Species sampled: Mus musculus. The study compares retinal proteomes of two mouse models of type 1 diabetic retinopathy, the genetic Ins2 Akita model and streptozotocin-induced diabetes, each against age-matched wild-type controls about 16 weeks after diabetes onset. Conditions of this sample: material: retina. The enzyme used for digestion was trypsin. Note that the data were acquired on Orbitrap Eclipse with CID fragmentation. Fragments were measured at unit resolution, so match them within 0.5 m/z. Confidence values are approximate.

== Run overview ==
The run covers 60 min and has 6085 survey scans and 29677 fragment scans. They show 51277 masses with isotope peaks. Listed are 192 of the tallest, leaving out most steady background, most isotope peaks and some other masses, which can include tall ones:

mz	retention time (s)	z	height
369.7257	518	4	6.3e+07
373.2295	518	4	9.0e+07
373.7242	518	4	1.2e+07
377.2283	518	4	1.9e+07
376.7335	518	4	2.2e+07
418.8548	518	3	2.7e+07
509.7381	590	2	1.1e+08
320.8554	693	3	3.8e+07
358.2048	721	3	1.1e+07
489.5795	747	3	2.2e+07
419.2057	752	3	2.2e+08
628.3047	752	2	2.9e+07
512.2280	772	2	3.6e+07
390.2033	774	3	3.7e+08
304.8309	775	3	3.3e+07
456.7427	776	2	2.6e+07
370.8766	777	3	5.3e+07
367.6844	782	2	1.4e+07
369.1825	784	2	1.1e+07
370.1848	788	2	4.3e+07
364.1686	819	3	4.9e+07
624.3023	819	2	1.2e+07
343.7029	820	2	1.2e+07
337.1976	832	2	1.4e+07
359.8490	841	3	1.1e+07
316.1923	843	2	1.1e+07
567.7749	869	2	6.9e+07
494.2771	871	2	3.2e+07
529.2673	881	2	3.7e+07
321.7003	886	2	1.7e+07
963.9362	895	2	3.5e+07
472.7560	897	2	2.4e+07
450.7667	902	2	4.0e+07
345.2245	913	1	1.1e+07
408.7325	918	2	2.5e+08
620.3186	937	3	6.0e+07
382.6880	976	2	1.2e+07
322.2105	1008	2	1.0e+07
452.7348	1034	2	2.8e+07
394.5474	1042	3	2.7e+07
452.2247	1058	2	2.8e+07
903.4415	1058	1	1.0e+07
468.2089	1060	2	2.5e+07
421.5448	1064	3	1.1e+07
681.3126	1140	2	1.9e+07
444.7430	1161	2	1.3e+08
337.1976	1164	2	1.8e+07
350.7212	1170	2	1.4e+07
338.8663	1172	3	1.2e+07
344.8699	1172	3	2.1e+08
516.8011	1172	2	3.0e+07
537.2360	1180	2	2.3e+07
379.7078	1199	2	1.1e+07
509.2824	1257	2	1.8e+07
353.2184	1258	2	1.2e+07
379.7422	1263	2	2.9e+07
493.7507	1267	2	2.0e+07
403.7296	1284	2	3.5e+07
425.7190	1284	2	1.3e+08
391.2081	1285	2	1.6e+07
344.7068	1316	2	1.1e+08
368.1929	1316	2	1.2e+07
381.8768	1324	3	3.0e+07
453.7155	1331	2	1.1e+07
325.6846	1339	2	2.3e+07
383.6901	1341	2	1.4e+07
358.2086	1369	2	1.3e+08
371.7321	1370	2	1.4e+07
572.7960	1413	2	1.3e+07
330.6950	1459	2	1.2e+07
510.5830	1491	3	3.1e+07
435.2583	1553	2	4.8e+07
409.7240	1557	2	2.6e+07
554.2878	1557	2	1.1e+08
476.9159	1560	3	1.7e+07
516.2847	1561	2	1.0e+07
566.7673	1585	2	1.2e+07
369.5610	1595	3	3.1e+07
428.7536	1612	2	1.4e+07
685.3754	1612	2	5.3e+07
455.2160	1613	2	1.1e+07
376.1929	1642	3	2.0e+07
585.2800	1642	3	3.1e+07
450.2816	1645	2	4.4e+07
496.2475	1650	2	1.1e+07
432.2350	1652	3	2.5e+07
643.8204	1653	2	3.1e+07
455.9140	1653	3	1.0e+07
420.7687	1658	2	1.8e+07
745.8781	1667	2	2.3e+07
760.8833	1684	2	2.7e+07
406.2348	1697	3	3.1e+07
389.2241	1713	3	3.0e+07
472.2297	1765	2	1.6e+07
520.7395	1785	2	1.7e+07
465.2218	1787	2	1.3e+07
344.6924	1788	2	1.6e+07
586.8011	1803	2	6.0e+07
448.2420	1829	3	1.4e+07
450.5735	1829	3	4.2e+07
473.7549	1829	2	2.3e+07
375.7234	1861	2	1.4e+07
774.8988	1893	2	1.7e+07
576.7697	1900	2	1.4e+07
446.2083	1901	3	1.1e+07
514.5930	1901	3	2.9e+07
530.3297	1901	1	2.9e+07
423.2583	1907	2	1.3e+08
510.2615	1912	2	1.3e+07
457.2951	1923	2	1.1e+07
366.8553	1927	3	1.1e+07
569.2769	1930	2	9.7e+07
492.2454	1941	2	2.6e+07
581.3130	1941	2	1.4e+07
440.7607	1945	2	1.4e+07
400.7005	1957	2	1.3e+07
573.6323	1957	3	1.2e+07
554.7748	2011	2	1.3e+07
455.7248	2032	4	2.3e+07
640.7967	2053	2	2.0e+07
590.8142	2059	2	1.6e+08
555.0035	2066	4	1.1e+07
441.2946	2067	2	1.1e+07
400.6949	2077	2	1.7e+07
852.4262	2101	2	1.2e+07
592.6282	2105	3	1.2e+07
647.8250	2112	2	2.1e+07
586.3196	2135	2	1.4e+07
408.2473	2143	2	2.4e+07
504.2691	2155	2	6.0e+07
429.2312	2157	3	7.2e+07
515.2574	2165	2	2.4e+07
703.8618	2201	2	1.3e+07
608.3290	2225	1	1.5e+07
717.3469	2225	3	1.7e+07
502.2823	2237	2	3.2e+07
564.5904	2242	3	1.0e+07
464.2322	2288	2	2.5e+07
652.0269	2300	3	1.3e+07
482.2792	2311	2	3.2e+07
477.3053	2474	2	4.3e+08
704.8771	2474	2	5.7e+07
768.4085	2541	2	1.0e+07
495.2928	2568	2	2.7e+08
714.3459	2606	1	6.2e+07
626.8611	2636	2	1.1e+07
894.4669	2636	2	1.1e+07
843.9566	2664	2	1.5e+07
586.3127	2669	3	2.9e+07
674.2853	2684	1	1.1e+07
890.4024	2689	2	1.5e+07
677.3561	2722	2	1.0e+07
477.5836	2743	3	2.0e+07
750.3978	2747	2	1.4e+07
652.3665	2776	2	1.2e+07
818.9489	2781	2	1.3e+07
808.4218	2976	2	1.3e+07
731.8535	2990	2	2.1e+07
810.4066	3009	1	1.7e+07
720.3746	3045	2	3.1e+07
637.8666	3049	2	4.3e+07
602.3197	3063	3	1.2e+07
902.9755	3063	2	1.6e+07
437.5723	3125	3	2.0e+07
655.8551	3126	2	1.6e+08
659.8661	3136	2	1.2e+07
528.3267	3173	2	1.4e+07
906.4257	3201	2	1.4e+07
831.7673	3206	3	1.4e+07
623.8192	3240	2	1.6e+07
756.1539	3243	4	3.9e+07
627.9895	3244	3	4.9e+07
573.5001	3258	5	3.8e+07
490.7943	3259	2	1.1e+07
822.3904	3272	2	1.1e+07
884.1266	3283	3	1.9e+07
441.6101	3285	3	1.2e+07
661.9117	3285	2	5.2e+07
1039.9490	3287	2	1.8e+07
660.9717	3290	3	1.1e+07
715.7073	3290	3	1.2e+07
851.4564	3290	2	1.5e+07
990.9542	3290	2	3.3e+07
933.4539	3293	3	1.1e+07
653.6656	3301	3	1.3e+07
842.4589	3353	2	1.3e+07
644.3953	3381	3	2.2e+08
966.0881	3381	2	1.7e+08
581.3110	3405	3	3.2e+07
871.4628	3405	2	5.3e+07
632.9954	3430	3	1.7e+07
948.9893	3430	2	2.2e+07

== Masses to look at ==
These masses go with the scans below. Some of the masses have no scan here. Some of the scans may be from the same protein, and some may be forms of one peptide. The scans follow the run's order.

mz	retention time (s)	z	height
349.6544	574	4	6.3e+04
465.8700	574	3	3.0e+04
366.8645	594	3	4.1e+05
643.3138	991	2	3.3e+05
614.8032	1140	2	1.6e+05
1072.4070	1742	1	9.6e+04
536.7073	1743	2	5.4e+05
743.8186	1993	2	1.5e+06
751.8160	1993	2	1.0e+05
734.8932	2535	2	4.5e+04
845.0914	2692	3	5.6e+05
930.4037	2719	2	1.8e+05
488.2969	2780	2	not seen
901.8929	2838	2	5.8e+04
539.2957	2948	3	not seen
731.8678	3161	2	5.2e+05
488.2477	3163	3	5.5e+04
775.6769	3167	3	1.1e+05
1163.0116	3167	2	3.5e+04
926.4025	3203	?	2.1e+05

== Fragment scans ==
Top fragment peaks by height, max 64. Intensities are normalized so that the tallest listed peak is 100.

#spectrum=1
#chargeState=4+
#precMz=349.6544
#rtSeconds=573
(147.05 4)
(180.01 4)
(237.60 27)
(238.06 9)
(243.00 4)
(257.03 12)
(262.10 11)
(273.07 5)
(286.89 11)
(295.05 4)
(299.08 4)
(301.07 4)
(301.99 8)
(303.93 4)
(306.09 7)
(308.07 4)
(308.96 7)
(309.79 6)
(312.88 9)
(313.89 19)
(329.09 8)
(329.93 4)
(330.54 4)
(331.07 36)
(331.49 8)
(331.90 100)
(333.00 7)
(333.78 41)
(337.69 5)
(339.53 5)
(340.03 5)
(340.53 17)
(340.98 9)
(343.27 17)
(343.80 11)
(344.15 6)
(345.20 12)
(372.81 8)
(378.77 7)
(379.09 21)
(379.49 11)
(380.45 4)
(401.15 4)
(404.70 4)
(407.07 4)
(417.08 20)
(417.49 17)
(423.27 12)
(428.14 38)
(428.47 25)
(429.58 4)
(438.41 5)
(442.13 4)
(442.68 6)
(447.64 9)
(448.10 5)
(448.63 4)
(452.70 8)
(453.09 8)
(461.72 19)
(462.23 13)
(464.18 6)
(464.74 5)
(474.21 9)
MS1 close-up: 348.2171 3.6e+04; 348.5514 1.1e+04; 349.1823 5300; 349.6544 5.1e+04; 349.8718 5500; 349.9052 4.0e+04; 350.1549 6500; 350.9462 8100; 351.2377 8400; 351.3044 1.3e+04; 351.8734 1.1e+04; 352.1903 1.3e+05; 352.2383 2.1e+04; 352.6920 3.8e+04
Matched peaks: y11+++ = 428.14, b8++ = 461.72, y2 = 262.10, y4 = 474.21, y1 = 147.05
Candidate: LM[Oxidation]DHGQSHPDDK (98%)
Source protein: MICOS complex subunit Mic27 (Apool, Q78IK4)

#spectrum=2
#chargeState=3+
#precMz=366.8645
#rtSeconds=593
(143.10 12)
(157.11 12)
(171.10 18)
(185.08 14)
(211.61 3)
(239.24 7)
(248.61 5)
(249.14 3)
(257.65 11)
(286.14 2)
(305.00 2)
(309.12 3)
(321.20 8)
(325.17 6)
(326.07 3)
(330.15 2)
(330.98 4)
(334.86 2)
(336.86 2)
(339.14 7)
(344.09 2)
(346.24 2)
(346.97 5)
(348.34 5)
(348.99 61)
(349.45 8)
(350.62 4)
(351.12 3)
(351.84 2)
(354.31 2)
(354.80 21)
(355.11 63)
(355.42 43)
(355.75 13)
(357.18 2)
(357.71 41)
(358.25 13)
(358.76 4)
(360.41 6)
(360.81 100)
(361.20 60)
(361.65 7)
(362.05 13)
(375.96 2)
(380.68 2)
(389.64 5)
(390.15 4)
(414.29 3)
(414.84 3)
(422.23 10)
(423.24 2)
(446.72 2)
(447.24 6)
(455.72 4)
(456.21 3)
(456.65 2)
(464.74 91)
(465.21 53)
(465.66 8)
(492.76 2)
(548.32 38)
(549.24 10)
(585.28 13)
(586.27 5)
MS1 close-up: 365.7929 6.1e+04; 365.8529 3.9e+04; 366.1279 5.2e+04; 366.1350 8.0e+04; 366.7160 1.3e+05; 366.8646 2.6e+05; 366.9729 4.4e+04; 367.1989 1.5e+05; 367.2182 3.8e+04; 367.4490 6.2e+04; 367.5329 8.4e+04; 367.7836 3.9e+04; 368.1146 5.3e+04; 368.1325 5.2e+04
Matched peaks: nothing assigned
Candidate: none found

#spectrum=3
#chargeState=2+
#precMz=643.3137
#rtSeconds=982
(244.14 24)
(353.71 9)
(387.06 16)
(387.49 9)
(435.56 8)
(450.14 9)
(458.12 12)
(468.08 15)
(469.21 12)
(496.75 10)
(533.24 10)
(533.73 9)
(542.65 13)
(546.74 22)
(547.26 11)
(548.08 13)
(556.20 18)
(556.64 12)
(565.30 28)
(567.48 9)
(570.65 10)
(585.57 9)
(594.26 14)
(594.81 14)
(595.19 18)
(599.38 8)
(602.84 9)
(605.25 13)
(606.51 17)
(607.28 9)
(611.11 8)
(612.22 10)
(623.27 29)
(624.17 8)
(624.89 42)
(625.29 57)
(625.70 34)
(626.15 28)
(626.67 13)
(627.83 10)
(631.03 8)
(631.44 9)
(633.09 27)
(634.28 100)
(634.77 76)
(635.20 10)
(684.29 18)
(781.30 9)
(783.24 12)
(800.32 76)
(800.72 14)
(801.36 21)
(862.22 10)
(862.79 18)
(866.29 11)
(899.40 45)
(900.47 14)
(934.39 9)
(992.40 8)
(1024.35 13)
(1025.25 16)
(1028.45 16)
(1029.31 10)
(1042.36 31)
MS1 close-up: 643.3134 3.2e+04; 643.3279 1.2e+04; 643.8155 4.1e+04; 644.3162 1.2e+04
Matched peaks: p-H2O++ = 634.28, y8 = 800.32, y9 = 899.40, b11 = 1042.36, y7-NH3 = 623.27, y11++ = 565.30, y2 = 244.14, y10 = 1028.45, b4 = 387.06, y9 iso1 = 900.47, b11-H2O = 1024.35, y5 = 469.21, y10 iso1 = 1029.31, y9++ = 450.14, y7-NH3 iso1 = 624.17
Candidate: VGTEVC[Carbamidomethyl]NGGPAPK (99%)
Source protein: Rod cGMP-specific 3',5'-cyclic phosphodiesterase subunit beta (Pde6b, P23440)

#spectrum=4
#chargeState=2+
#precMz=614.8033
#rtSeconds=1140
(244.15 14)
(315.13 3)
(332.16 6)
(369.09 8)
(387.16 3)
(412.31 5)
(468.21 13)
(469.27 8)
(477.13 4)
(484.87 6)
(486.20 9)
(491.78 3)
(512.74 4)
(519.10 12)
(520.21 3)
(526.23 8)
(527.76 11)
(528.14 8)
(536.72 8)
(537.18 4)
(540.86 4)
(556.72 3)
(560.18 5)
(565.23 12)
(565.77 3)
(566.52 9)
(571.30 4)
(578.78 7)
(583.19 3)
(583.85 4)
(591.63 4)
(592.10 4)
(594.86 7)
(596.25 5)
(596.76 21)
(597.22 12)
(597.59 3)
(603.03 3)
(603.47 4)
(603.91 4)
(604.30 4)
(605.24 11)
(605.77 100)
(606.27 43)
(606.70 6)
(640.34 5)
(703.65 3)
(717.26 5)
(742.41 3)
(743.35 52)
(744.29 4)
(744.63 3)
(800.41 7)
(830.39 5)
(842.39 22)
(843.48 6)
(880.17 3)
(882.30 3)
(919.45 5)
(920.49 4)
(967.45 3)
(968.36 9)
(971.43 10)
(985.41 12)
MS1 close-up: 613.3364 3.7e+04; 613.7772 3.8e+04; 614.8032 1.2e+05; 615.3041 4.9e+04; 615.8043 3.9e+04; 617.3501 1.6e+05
Against scan 3, the neutral mass is about 57.02 Da lighter. The peaks in common include scan 3's b4 and y2. Shifted by that mass: that scan's b11 to 985.41, y5 to 412.31 (y4 here), y8 to 743.35, y9 to 842.39, y10 to 971.43.
Matched peaks: p-H2O++ = 605.77, y8 = 743.35, y9 = 842.39, y2 = 244.15, b5-H2O = 468.21, b11 = 985.41, y12++ = 565.23, y11-H2O++ = 527.76, y10 = 971.43, b5 = 486.20, b11-NH3 = 968.36, y6 = 526.23, y11++ = 536.72, b4-H2O = 369.09, y9 iso1 = 843.48, y7 = 640.34, y4 = 412.31, y8 iso1 = 744.29, b6-H2O = 571.30, b11-H2O = 967.45, y3 = 315.13, b4 = 387.16
Candidate: VGTEVCNGGPAPK (99%)
Source protein: Rod cGMP-specific 3',5'-cyclic phosphodiesterase subunit beta (Pde6b, P23440)

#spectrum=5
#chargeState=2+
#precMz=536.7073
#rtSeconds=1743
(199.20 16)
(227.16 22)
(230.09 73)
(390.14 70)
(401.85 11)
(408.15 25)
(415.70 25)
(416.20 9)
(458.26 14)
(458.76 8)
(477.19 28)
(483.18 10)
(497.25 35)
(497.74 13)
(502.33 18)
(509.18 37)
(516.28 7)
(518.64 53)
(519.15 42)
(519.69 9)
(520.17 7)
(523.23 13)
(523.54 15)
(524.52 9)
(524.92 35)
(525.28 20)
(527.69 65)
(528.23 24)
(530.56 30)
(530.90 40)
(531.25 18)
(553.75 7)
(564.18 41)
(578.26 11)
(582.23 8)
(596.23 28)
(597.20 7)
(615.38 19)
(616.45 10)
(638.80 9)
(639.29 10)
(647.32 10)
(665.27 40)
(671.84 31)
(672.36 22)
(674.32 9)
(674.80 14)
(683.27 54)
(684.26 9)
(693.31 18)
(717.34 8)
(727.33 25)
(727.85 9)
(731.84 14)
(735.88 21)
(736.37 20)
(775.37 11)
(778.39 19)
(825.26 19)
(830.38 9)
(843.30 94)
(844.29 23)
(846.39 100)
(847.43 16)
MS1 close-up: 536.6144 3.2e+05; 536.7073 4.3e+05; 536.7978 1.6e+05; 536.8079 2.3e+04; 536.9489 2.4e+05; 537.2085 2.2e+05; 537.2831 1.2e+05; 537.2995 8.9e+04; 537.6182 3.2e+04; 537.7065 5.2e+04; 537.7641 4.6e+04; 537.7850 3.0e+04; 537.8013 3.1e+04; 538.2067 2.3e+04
Matched peaks: b7 = 843.30, y2 = 230.09, y3 = 390.14, p-H2O++ = 527.69, b6 = 683.27, y5 = 564.18, y6 = 665.27, b4 = 509.18, y4 = 477.19, b5 = 596.23, b3 = 408.15, b7 iso1 = 844.29, b7-H2O = 825.26, b5-H2O = 578.26, b6 iso1 = 684.26, b5 iso1 = 597.20
Candidate: MEFTSSC[Carbamidomethyl]PN (99%)
Source protein: Beta-crystallin A1 (Cryba1, P02525)

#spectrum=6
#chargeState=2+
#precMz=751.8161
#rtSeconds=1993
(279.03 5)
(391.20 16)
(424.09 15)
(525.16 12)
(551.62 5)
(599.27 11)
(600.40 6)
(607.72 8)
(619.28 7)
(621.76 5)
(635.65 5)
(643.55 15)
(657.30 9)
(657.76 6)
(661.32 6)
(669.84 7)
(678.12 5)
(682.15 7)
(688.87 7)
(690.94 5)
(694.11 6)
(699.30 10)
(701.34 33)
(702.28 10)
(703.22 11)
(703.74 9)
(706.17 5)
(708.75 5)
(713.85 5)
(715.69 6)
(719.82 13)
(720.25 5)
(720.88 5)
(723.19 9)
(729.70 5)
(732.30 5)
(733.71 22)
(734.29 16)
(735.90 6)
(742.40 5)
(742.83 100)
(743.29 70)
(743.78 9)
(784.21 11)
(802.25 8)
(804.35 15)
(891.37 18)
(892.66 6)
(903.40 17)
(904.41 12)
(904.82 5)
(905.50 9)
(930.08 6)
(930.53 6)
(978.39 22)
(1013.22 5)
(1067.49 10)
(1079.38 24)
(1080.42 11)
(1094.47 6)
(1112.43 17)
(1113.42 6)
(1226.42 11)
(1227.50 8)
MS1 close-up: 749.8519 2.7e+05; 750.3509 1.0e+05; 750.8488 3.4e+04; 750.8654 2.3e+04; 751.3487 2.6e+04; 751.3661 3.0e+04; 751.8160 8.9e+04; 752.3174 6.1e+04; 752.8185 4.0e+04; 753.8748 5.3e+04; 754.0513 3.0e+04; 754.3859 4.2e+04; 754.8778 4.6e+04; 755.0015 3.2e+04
Matched peaks: p-H2O++ = 742.83, y6 = 701.34, y10 = 1079.38, y9 = 978.39, y8 = 891.37, b10 = 1112.43, y3 = 391.20, b3 = 424.09, y7 = 804.35, b4 = 525.16, b7-H2O = 784.21, y11 = 1226.42, y10 iso1 = 1080.42, y6 iso1 = 702.28, b6 = 699.30, y11 iso1 = 1227.50, b7 = 802.25, b10 iso1 = 1113.42, b10-H2O = 1094.47, b9 = 1013.22
Candidate: M[Oxidation]EFTSSCPNVSER (99%)
Source protein: Beta-crystallin A1 (Cryba1, P02525)

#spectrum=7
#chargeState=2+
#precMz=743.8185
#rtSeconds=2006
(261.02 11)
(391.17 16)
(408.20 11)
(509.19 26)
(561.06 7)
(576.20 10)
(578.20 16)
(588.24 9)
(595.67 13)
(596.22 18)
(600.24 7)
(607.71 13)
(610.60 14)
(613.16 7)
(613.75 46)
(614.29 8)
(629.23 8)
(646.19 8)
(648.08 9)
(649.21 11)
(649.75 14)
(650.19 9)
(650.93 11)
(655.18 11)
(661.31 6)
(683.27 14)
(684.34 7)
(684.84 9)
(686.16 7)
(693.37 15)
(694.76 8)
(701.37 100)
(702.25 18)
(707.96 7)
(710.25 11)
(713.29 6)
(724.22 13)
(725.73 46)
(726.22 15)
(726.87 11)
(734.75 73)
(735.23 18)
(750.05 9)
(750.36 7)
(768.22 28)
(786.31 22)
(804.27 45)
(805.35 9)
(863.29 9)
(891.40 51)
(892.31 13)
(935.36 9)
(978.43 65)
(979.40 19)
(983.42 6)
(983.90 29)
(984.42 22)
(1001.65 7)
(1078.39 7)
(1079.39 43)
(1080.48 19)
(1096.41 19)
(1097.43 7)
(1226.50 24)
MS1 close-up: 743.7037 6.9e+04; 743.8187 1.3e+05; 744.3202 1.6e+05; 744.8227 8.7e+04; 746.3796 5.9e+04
Relative to scan 6, this peptide measures about 16.00 Da lighter. Shared peaks include that scan's y3, y6, y7, y8, y9, y10 and y11. Shifted by that mass: that scan's b3 to 408.20, b4 to 509.19, b6 to 683.27, b7 to 786.31, b10 to 1096.41.
Matched peaks: y6 = 701.37, p-H2O++ = 734.75, y9 = 978.43, y8 = 891.40, y11++ = 613.75, y7 = 804.27, y10 = 1079.39, b7-H2O = 768.22, b4 = 509.19, y11 = 1226.50, b7 = 786.31, b10 = 1096.41, y9 iso1 = 979.40, y10 iso1 = 1080.48, b5 = 596.22, y6 iso1 = 702.25, y3 = 391.17, b5-H2O = 578.20, b6 = 683.27, y8 iso1 = 892.31, b3 = 408.20, b2 = 261.02, y7 iso1 = 805.35, b10-H2O = 1078.39, b10 iso1 = 1097.43
Candidate: MEFTSSCPNVSER (99%)
Source protein: Beta-crystallin A1 (Cryba1, P02525)

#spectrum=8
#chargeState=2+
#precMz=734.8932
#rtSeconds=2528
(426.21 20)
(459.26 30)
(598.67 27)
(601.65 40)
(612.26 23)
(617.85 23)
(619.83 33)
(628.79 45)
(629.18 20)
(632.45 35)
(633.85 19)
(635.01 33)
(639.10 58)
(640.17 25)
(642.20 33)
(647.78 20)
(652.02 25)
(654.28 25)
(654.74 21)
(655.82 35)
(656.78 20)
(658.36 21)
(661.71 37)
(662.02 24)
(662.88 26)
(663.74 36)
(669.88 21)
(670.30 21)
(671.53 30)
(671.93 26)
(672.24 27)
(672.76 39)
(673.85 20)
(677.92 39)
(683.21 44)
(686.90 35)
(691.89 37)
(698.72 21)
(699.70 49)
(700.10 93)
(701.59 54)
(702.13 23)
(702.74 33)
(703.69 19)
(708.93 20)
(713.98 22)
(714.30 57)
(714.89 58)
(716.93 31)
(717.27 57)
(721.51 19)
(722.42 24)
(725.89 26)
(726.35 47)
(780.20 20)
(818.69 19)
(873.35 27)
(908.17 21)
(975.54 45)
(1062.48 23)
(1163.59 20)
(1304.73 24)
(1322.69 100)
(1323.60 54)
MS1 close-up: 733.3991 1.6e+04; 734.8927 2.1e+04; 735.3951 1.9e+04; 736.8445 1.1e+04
Matched peaks: b12 = 1322.69, b12 iso1 = 1323.60, y12++ = 699.70, y8 = 975.54, y4 = 459.26, p-H2O++ = 725.89, b12-H2O = 1304.73, y9 = 1062.48, y11++ = 617.85, y10 = 1163.59
Candidate: AYATSQQIFQAIK (90%)
Source protein: MICOS complex subunit Mic27 (Apool, Q78IK4)

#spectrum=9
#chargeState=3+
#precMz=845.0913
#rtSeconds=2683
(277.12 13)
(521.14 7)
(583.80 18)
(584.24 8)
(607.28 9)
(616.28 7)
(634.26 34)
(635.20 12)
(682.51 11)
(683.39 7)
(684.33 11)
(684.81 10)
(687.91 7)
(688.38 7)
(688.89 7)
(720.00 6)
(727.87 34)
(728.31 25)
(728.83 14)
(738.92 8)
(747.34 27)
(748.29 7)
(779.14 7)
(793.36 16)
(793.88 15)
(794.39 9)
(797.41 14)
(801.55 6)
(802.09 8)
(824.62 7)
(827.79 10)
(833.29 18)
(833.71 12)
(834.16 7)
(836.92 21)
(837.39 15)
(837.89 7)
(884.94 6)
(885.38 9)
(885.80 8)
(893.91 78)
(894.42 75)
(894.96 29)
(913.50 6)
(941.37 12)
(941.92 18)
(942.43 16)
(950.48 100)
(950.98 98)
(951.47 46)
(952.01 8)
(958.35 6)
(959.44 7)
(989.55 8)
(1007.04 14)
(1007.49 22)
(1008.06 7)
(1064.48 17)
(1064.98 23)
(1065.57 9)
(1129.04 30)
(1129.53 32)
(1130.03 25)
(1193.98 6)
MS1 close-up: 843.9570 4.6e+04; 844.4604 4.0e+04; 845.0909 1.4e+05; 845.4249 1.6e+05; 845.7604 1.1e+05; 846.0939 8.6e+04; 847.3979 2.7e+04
Matched peaks: y18++ = 950.48, y17++ = 893.91, y14++ = 727.87, b5 = 634.26, y21++ = 1129.53, b6 = 747.34, y19++ = 1007.49, y16++ = 836.92, y11++ or b10++ = 583.80, y15++ = 793.88, b2 = 277.12, b5 iso1 = 635.20, b12++ or y13++ = 684.33, y6 = 682.51, b6 iso1 = 748.29, b4 = 521.14, b5-H2O = 616.28, y17-H2O++ = 884.94
Candidate: FEEDIINSMSNSPATSKPPVTLR (99%)
Source protein: Poly(rC)-binding protein 3 (Pcbp3, P57722)

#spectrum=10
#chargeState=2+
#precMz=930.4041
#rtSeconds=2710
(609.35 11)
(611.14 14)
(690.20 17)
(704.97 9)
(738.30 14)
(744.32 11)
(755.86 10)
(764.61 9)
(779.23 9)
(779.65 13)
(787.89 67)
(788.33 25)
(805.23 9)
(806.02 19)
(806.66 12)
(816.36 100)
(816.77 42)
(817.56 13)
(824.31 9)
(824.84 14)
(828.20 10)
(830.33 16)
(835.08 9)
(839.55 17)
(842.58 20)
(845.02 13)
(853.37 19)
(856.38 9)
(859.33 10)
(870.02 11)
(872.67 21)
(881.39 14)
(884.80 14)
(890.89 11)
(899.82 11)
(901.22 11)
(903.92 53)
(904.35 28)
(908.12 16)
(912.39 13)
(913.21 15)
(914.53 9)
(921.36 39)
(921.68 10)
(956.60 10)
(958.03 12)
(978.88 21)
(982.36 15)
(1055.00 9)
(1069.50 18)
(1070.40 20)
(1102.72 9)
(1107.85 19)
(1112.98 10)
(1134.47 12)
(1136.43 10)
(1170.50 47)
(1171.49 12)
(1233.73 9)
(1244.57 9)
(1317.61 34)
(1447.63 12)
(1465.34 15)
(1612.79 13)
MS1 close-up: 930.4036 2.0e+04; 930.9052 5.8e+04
Matched peaks: y14++ = 816.36, y13++ = 787.89, y10 = 1170.50, p-H2O++ = 921.36, y11 = 1317.61, y7 = 853.37, y9 = 1069.50, b6 = 690.20, y8 = 982.36, y6 = 738.30, b14 = 1612.79, y10 iso1 = 1171.49, b13-H2O = 1447.63, y5 = 609.35
Candidate: LDGPC[Carbamidomethyl]FTSEDEDVFTK (99%)
Source protein: Rod cGMP-specific 3',5'-cyclic phosphodiesterase subunit beta (Pde6b, P23440)

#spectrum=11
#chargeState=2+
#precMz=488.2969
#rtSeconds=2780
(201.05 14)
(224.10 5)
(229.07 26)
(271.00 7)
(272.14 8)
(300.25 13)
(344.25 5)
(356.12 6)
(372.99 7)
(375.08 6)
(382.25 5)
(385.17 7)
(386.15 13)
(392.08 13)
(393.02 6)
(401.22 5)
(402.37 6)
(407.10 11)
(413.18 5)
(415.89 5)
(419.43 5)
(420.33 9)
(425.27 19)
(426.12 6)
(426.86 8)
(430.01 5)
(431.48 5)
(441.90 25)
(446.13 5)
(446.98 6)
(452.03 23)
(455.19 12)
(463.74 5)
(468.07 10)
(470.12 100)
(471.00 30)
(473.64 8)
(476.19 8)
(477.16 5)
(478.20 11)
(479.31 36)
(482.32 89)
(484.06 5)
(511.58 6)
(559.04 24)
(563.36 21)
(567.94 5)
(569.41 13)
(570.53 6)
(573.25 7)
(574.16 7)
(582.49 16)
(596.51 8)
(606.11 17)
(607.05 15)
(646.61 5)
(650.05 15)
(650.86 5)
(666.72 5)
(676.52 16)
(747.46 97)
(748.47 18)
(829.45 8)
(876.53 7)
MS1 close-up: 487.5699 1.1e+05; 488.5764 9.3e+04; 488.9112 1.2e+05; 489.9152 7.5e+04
Matched peaks: b5 = 470.12, y7 = 747.46, p-H2O++ = 479.31, b5 iso1 = 471.00, b2 = 229.07, y5 = 563.36, y7 iso1 = 748.47, y6 = 676.52, a2 = 201.05, b6 = 569.41, b3 = 300.25, y3 = 407.10, a3 = 272.14, b8 = 829.45, y8 = 876.53, b6 iso1 = 570.53, b4 = 413.18
Candidate: VEALGVIFK (99%)
Source protein: Cone cGMP-specific 3',5'-cyclic phosphodiesterase subunit alpha' (Pde6c, Q91ZQ1)

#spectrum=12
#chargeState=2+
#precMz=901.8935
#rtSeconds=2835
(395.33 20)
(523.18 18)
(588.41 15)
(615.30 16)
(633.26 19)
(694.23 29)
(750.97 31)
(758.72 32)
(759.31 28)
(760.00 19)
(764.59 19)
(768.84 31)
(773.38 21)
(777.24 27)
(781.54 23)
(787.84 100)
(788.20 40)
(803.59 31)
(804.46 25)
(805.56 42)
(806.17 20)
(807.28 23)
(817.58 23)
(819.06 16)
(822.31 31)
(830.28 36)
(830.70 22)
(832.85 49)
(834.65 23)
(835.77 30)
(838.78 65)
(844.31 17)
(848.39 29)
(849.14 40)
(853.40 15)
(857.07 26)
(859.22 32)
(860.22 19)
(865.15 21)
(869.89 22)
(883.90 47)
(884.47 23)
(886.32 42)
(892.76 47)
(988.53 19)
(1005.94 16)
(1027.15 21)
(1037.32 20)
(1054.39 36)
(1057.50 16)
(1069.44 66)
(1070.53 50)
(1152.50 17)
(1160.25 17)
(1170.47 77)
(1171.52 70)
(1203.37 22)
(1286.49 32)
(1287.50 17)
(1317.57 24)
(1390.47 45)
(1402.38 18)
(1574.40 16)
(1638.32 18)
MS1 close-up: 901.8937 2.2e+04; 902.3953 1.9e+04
Compared with scan 10, this peptide measures about 57.02 Da lighter. Recurring here: that scan's y7, y9, y10 and y11. Moved by the same mass, divided by the ion's charge: scan 10's b6 to 633.26, y13++ to 759.31, y14++ to 787.84.
Matched peaks: y14++ = 787.84, y10 = 1170.47, y10 iso1 = 1171.52, y9 = 1069.44, y9 iso1 = 1070.53, p-H2O++ = 892.76, b13-H2O = 1390.47, y13++ = 759.31, y11 = 1317.57, y3 = 395.33, b6 = 633.26, y10-H2O = 1152.50, b6-H2O = 615.30, y7 = 853.40
Candidate: LDGPCFTSEDEDVFTK (90%)
Source protein: Rod cGMP-specific 3',5'-cyclic phosphodiesterase subunit beta (Pde6b, P23440)

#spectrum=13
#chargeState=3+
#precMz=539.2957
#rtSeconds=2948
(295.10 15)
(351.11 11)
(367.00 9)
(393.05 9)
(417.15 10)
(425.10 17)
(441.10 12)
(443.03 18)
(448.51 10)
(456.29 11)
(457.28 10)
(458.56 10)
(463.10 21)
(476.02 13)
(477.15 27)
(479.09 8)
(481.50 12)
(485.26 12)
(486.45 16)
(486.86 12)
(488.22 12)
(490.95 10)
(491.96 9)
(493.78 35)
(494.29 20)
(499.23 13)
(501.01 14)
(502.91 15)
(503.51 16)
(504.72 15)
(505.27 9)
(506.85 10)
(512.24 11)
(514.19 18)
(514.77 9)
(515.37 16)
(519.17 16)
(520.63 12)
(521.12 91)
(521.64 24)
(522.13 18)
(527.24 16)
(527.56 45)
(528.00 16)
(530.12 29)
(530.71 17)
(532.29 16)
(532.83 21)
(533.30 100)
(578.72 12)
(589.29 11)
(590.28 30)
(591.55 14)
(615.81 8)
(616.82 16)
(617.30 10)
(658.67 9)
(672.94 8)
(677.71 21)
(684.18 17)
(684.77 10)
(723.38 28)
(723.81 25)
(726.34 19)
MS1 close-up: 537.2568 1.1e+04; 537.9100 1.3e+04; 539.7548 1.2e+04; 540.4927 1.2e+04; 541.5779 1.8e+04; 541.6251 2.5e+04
Matched peaks: p-H2O+++ = 533.30, y9++ = 493.78, y5 = 590.28, y14++ = 723.38, y4 = 477.15, y13++ = 672.94
Candidate: AVTISGTPDAIIQCVK (65%)
Source protein: Poly(rC)-binding protein 3 (Pcbp3, P57722), if the peptide is right

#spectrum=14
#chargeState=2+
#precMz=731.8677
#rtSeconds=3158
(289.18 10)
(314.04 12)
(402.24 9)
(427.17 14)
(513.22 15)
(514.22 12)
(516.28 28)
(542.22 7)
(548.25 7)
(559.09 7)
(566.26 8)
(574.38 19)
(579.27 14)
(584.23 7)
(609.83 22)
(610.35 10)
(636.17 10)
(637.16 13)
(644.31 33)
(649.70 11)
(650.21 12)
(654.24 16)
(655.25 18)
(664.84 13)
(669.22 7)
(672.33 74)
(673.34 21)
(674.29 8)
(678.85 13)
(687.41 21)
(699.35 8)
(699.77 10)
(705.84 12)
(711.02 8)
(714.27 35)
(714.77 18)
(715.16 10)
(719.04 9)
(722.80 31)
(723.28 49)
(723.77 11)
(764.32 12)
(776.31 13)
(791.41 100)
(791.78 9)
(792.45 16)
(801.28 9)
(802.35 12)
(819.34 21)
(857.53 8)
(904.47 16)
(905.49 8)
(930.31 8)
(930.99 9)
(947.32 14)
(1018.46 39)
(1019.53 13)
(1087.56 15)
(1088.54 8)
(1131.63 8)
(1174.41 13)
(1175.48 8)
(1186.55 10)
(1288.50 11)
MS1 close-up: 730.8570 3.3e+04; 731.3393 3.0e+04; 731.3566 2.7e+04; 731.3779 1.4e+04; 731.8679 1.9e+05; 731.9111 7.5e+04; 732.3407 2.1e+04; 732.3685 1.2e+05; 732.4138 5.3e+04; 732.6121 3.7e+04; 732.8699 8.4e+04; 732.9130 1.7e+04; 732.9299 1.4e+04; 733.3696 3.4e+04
Matched peaks: y6 = 791.41, b6 = 672.33, y8 = 1018.46, y5 = 644.31, p-H2O++ = 722.80, y4 = 516.28, y10++ = 609.83, b6 iso1 = 673.34, b7 = 819.34, b6-NH3 = 655.25, y7 = 904.47, b6-H2O = 654.24, b4-H2O = 427.17, b8 = 947.32, b10 = 1174.41, y8 iso1 = 1019.53, b3-H2O = 314.04, b7-NH3 = 802.35, b11 = 1288.50, y2 = 289.18, y3 = 402.24, b7-H2O = 801.28, b8-NH3 = 930.31, y9++ = 566.26, b10 iso1 = 1175.48, y9 = 1131.63, y7 iso1 = 905.49, b5 = 559.09, b5-NH3 = 542.22
Candidate: DESLNIFQNLNR (99%)
Source protein: Rod cGMP-specific 3',5'-cyclic phosphodiesterase subunit alpha (Pde6a, P27664)

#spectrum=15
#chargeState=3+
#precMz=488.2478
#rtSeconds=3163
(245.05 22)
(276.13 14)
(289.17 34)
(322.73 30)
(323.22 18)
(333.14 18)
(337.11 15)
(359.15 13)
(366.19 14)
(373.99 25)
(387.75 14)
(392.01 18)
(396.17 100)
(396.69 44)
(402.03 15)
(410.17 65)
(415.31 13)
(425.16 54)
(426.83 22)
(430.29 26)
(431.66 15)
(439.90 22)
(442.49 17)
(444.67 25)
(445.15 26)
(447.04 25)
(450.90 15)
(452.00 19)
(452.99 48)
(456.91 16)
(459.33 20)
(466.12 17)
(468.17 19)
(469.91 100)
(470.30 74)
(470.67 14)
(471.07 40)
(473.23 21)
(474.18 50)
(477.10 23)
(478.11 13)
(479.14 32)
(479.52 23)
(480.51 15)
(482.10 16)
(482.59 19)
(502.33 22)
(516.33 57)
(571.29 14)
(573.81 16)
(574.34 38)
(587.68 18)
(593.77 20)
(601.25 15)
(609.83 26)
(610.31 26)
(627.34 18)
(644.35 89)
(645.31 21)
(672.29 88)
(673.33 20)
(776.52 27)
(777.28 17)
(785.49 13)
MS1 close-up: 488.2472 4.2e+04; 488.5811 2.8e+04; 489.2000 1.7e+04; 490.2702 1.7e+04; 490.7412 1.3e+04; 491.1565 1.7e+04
The same neutral mass as scan 14, in a different charge state and at about the same time. The peaks in common include that scan's b6, y2, y4, y5 and y10++.
Matched peaks: y6++ = 396.17, y5 = 644.35, b6 = 672.29, b7++ = 410.17, y4 = 516.33, b8++ = 474.18, y7++ = 452.99, y2 = 289.17, y5++ = 322.73, y10++ = 609.83, b4 = 445.15, b2 = 245.05, y5 iso1 = 645.31, b6 iso1 = 673.33, y5-NH3 = 627.34
Candidate: DESLNIFQNLNR (99%)
Source protein: Rod cGMP-specific 3',5'-cyclic phosphodiesterase subunit alpha (Pde6a, P27664)

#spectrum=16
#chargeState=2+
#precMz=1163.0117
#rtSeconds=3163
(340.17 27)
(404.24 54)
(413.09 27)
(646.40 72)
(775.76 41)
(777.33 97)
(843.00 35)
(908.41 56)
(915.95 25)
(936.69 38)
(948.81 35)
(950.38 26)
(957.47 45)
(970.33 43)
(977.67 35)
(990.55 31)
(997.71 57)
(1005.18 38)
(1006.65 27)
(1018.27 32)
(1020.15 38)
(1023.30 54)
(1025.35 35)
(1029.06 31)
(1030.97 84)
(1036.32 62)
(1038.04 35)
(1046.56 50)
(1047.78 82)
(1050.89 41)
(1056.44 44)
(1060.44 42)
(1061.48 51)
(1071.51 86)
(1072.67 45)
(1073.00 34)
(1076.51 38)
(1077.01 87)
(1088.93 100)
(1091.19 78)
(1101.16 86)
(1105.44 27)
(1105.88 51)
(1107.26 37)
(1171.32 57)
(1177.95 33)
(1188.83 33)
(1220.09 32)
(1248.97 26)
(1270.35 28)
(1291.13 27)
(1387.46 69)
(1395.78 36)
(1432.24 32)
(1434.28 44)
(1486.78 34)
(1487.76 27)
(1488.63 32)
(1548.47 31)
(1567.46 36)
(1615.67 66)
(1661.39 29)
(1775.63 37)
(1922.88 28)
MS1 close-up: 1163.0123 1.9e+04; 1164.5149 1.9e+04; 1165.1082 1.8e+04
Matched peaks: y6 = 777.33, y8 = 1071.51, y16++ = 1030.97, y5 = 646.40, y12 = 1615.67, y7 = 908.41, y3 = 404.24, y8 iso1 = 1072.67, b8 = 1025.35, y11 = 1486.78, y11 iso1 = 1487.76
Candidate: TYESTQEWTQYMMLEQTR (99%)
Source protein: Rod cGMP-specific 3',5'-cyclic phosphodiesterase subunit alpha (Pde6a, P27664)

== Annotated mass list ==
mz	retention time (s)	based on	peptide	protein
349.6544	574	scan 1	LM[Oxidation]DHGQSHPDDK	Apool
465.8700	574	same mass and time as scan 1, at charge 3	LM[Oxidation]DHGQSHPDDK	Apool
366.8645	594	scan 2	not assigned	-
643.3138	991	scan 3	VGTEVC[Carbamidomethyl]NGGPAPK	Pde6b
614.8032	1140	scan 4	VGTEVCNGGPAPK	Pde6b
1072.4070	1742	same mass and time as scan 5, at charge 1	MEFTSSC[Carbamidomethyl]PN	Cryba1
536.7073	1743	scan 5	MEFTSSC[Carbamidomethyl]PN	Cryba1
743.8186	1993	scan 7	MEFTSSCPNVSER	Cryba1
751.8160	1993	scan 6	M[Oxidation]EFTSSCPNVSER	Cryba1
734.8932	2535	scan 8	AYATSQQIFQAIK	Apool
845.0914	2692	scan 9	FEEDIINSMSNSPATSKPPVTLR	Pcbp3
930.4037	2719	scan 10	LDGPC[Carbamidomethyl]FTSEDEDVFTK	Pde6b
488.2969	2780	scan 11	VEALGVIFK	Pde6c
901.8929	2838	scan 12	LDGPCFTSEDEDVFTK	Pde6b
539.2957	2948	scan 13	AVTISGTPDAIIQCVK (uncertain)	Pcbp3, if the peptide is right
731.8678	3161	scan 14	DESLNIFQNLNR	Pde6a
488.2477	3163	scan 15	DESLNIFQNLNR	Pde6a
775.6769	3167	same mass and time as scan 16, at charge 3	TYESTQEWTQYMMLEQTR	Pde6a
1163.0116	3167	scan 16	TYESTQEWTQYMMLEQTR	Pde6a
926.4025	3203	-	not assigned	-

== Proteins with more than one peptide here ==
- Scans 1 and 8: 2 peptides of MICOS complex subunit Mic27 (Apool, Q78IK4). These scans cover residues 168-180 and 247-258 of its 265 residues.
- Scans 3, 4, 10 and 12: 2 peptides of Rod cGMP-specific 3',5'-cyclic phosphodiesterase subunit beta (Pde6b, P23440). These scans cover residues 196-211 and 837-849 of its 856 residues.
- Scans 5, 6 and 7: 2 peptides of Beta-crystallin A1 (Cryba1, P02525). These scans cover residues 29-41 of its 198 residues.
- Scans 14, 15 and 16: 2 peptides of Rod cGMP-specific 3',5'-cyclic phosphodiesterase subunit alpha (Pde6a, P27664). These scans cover residues 641-652 and 690-707 of its 859 residues.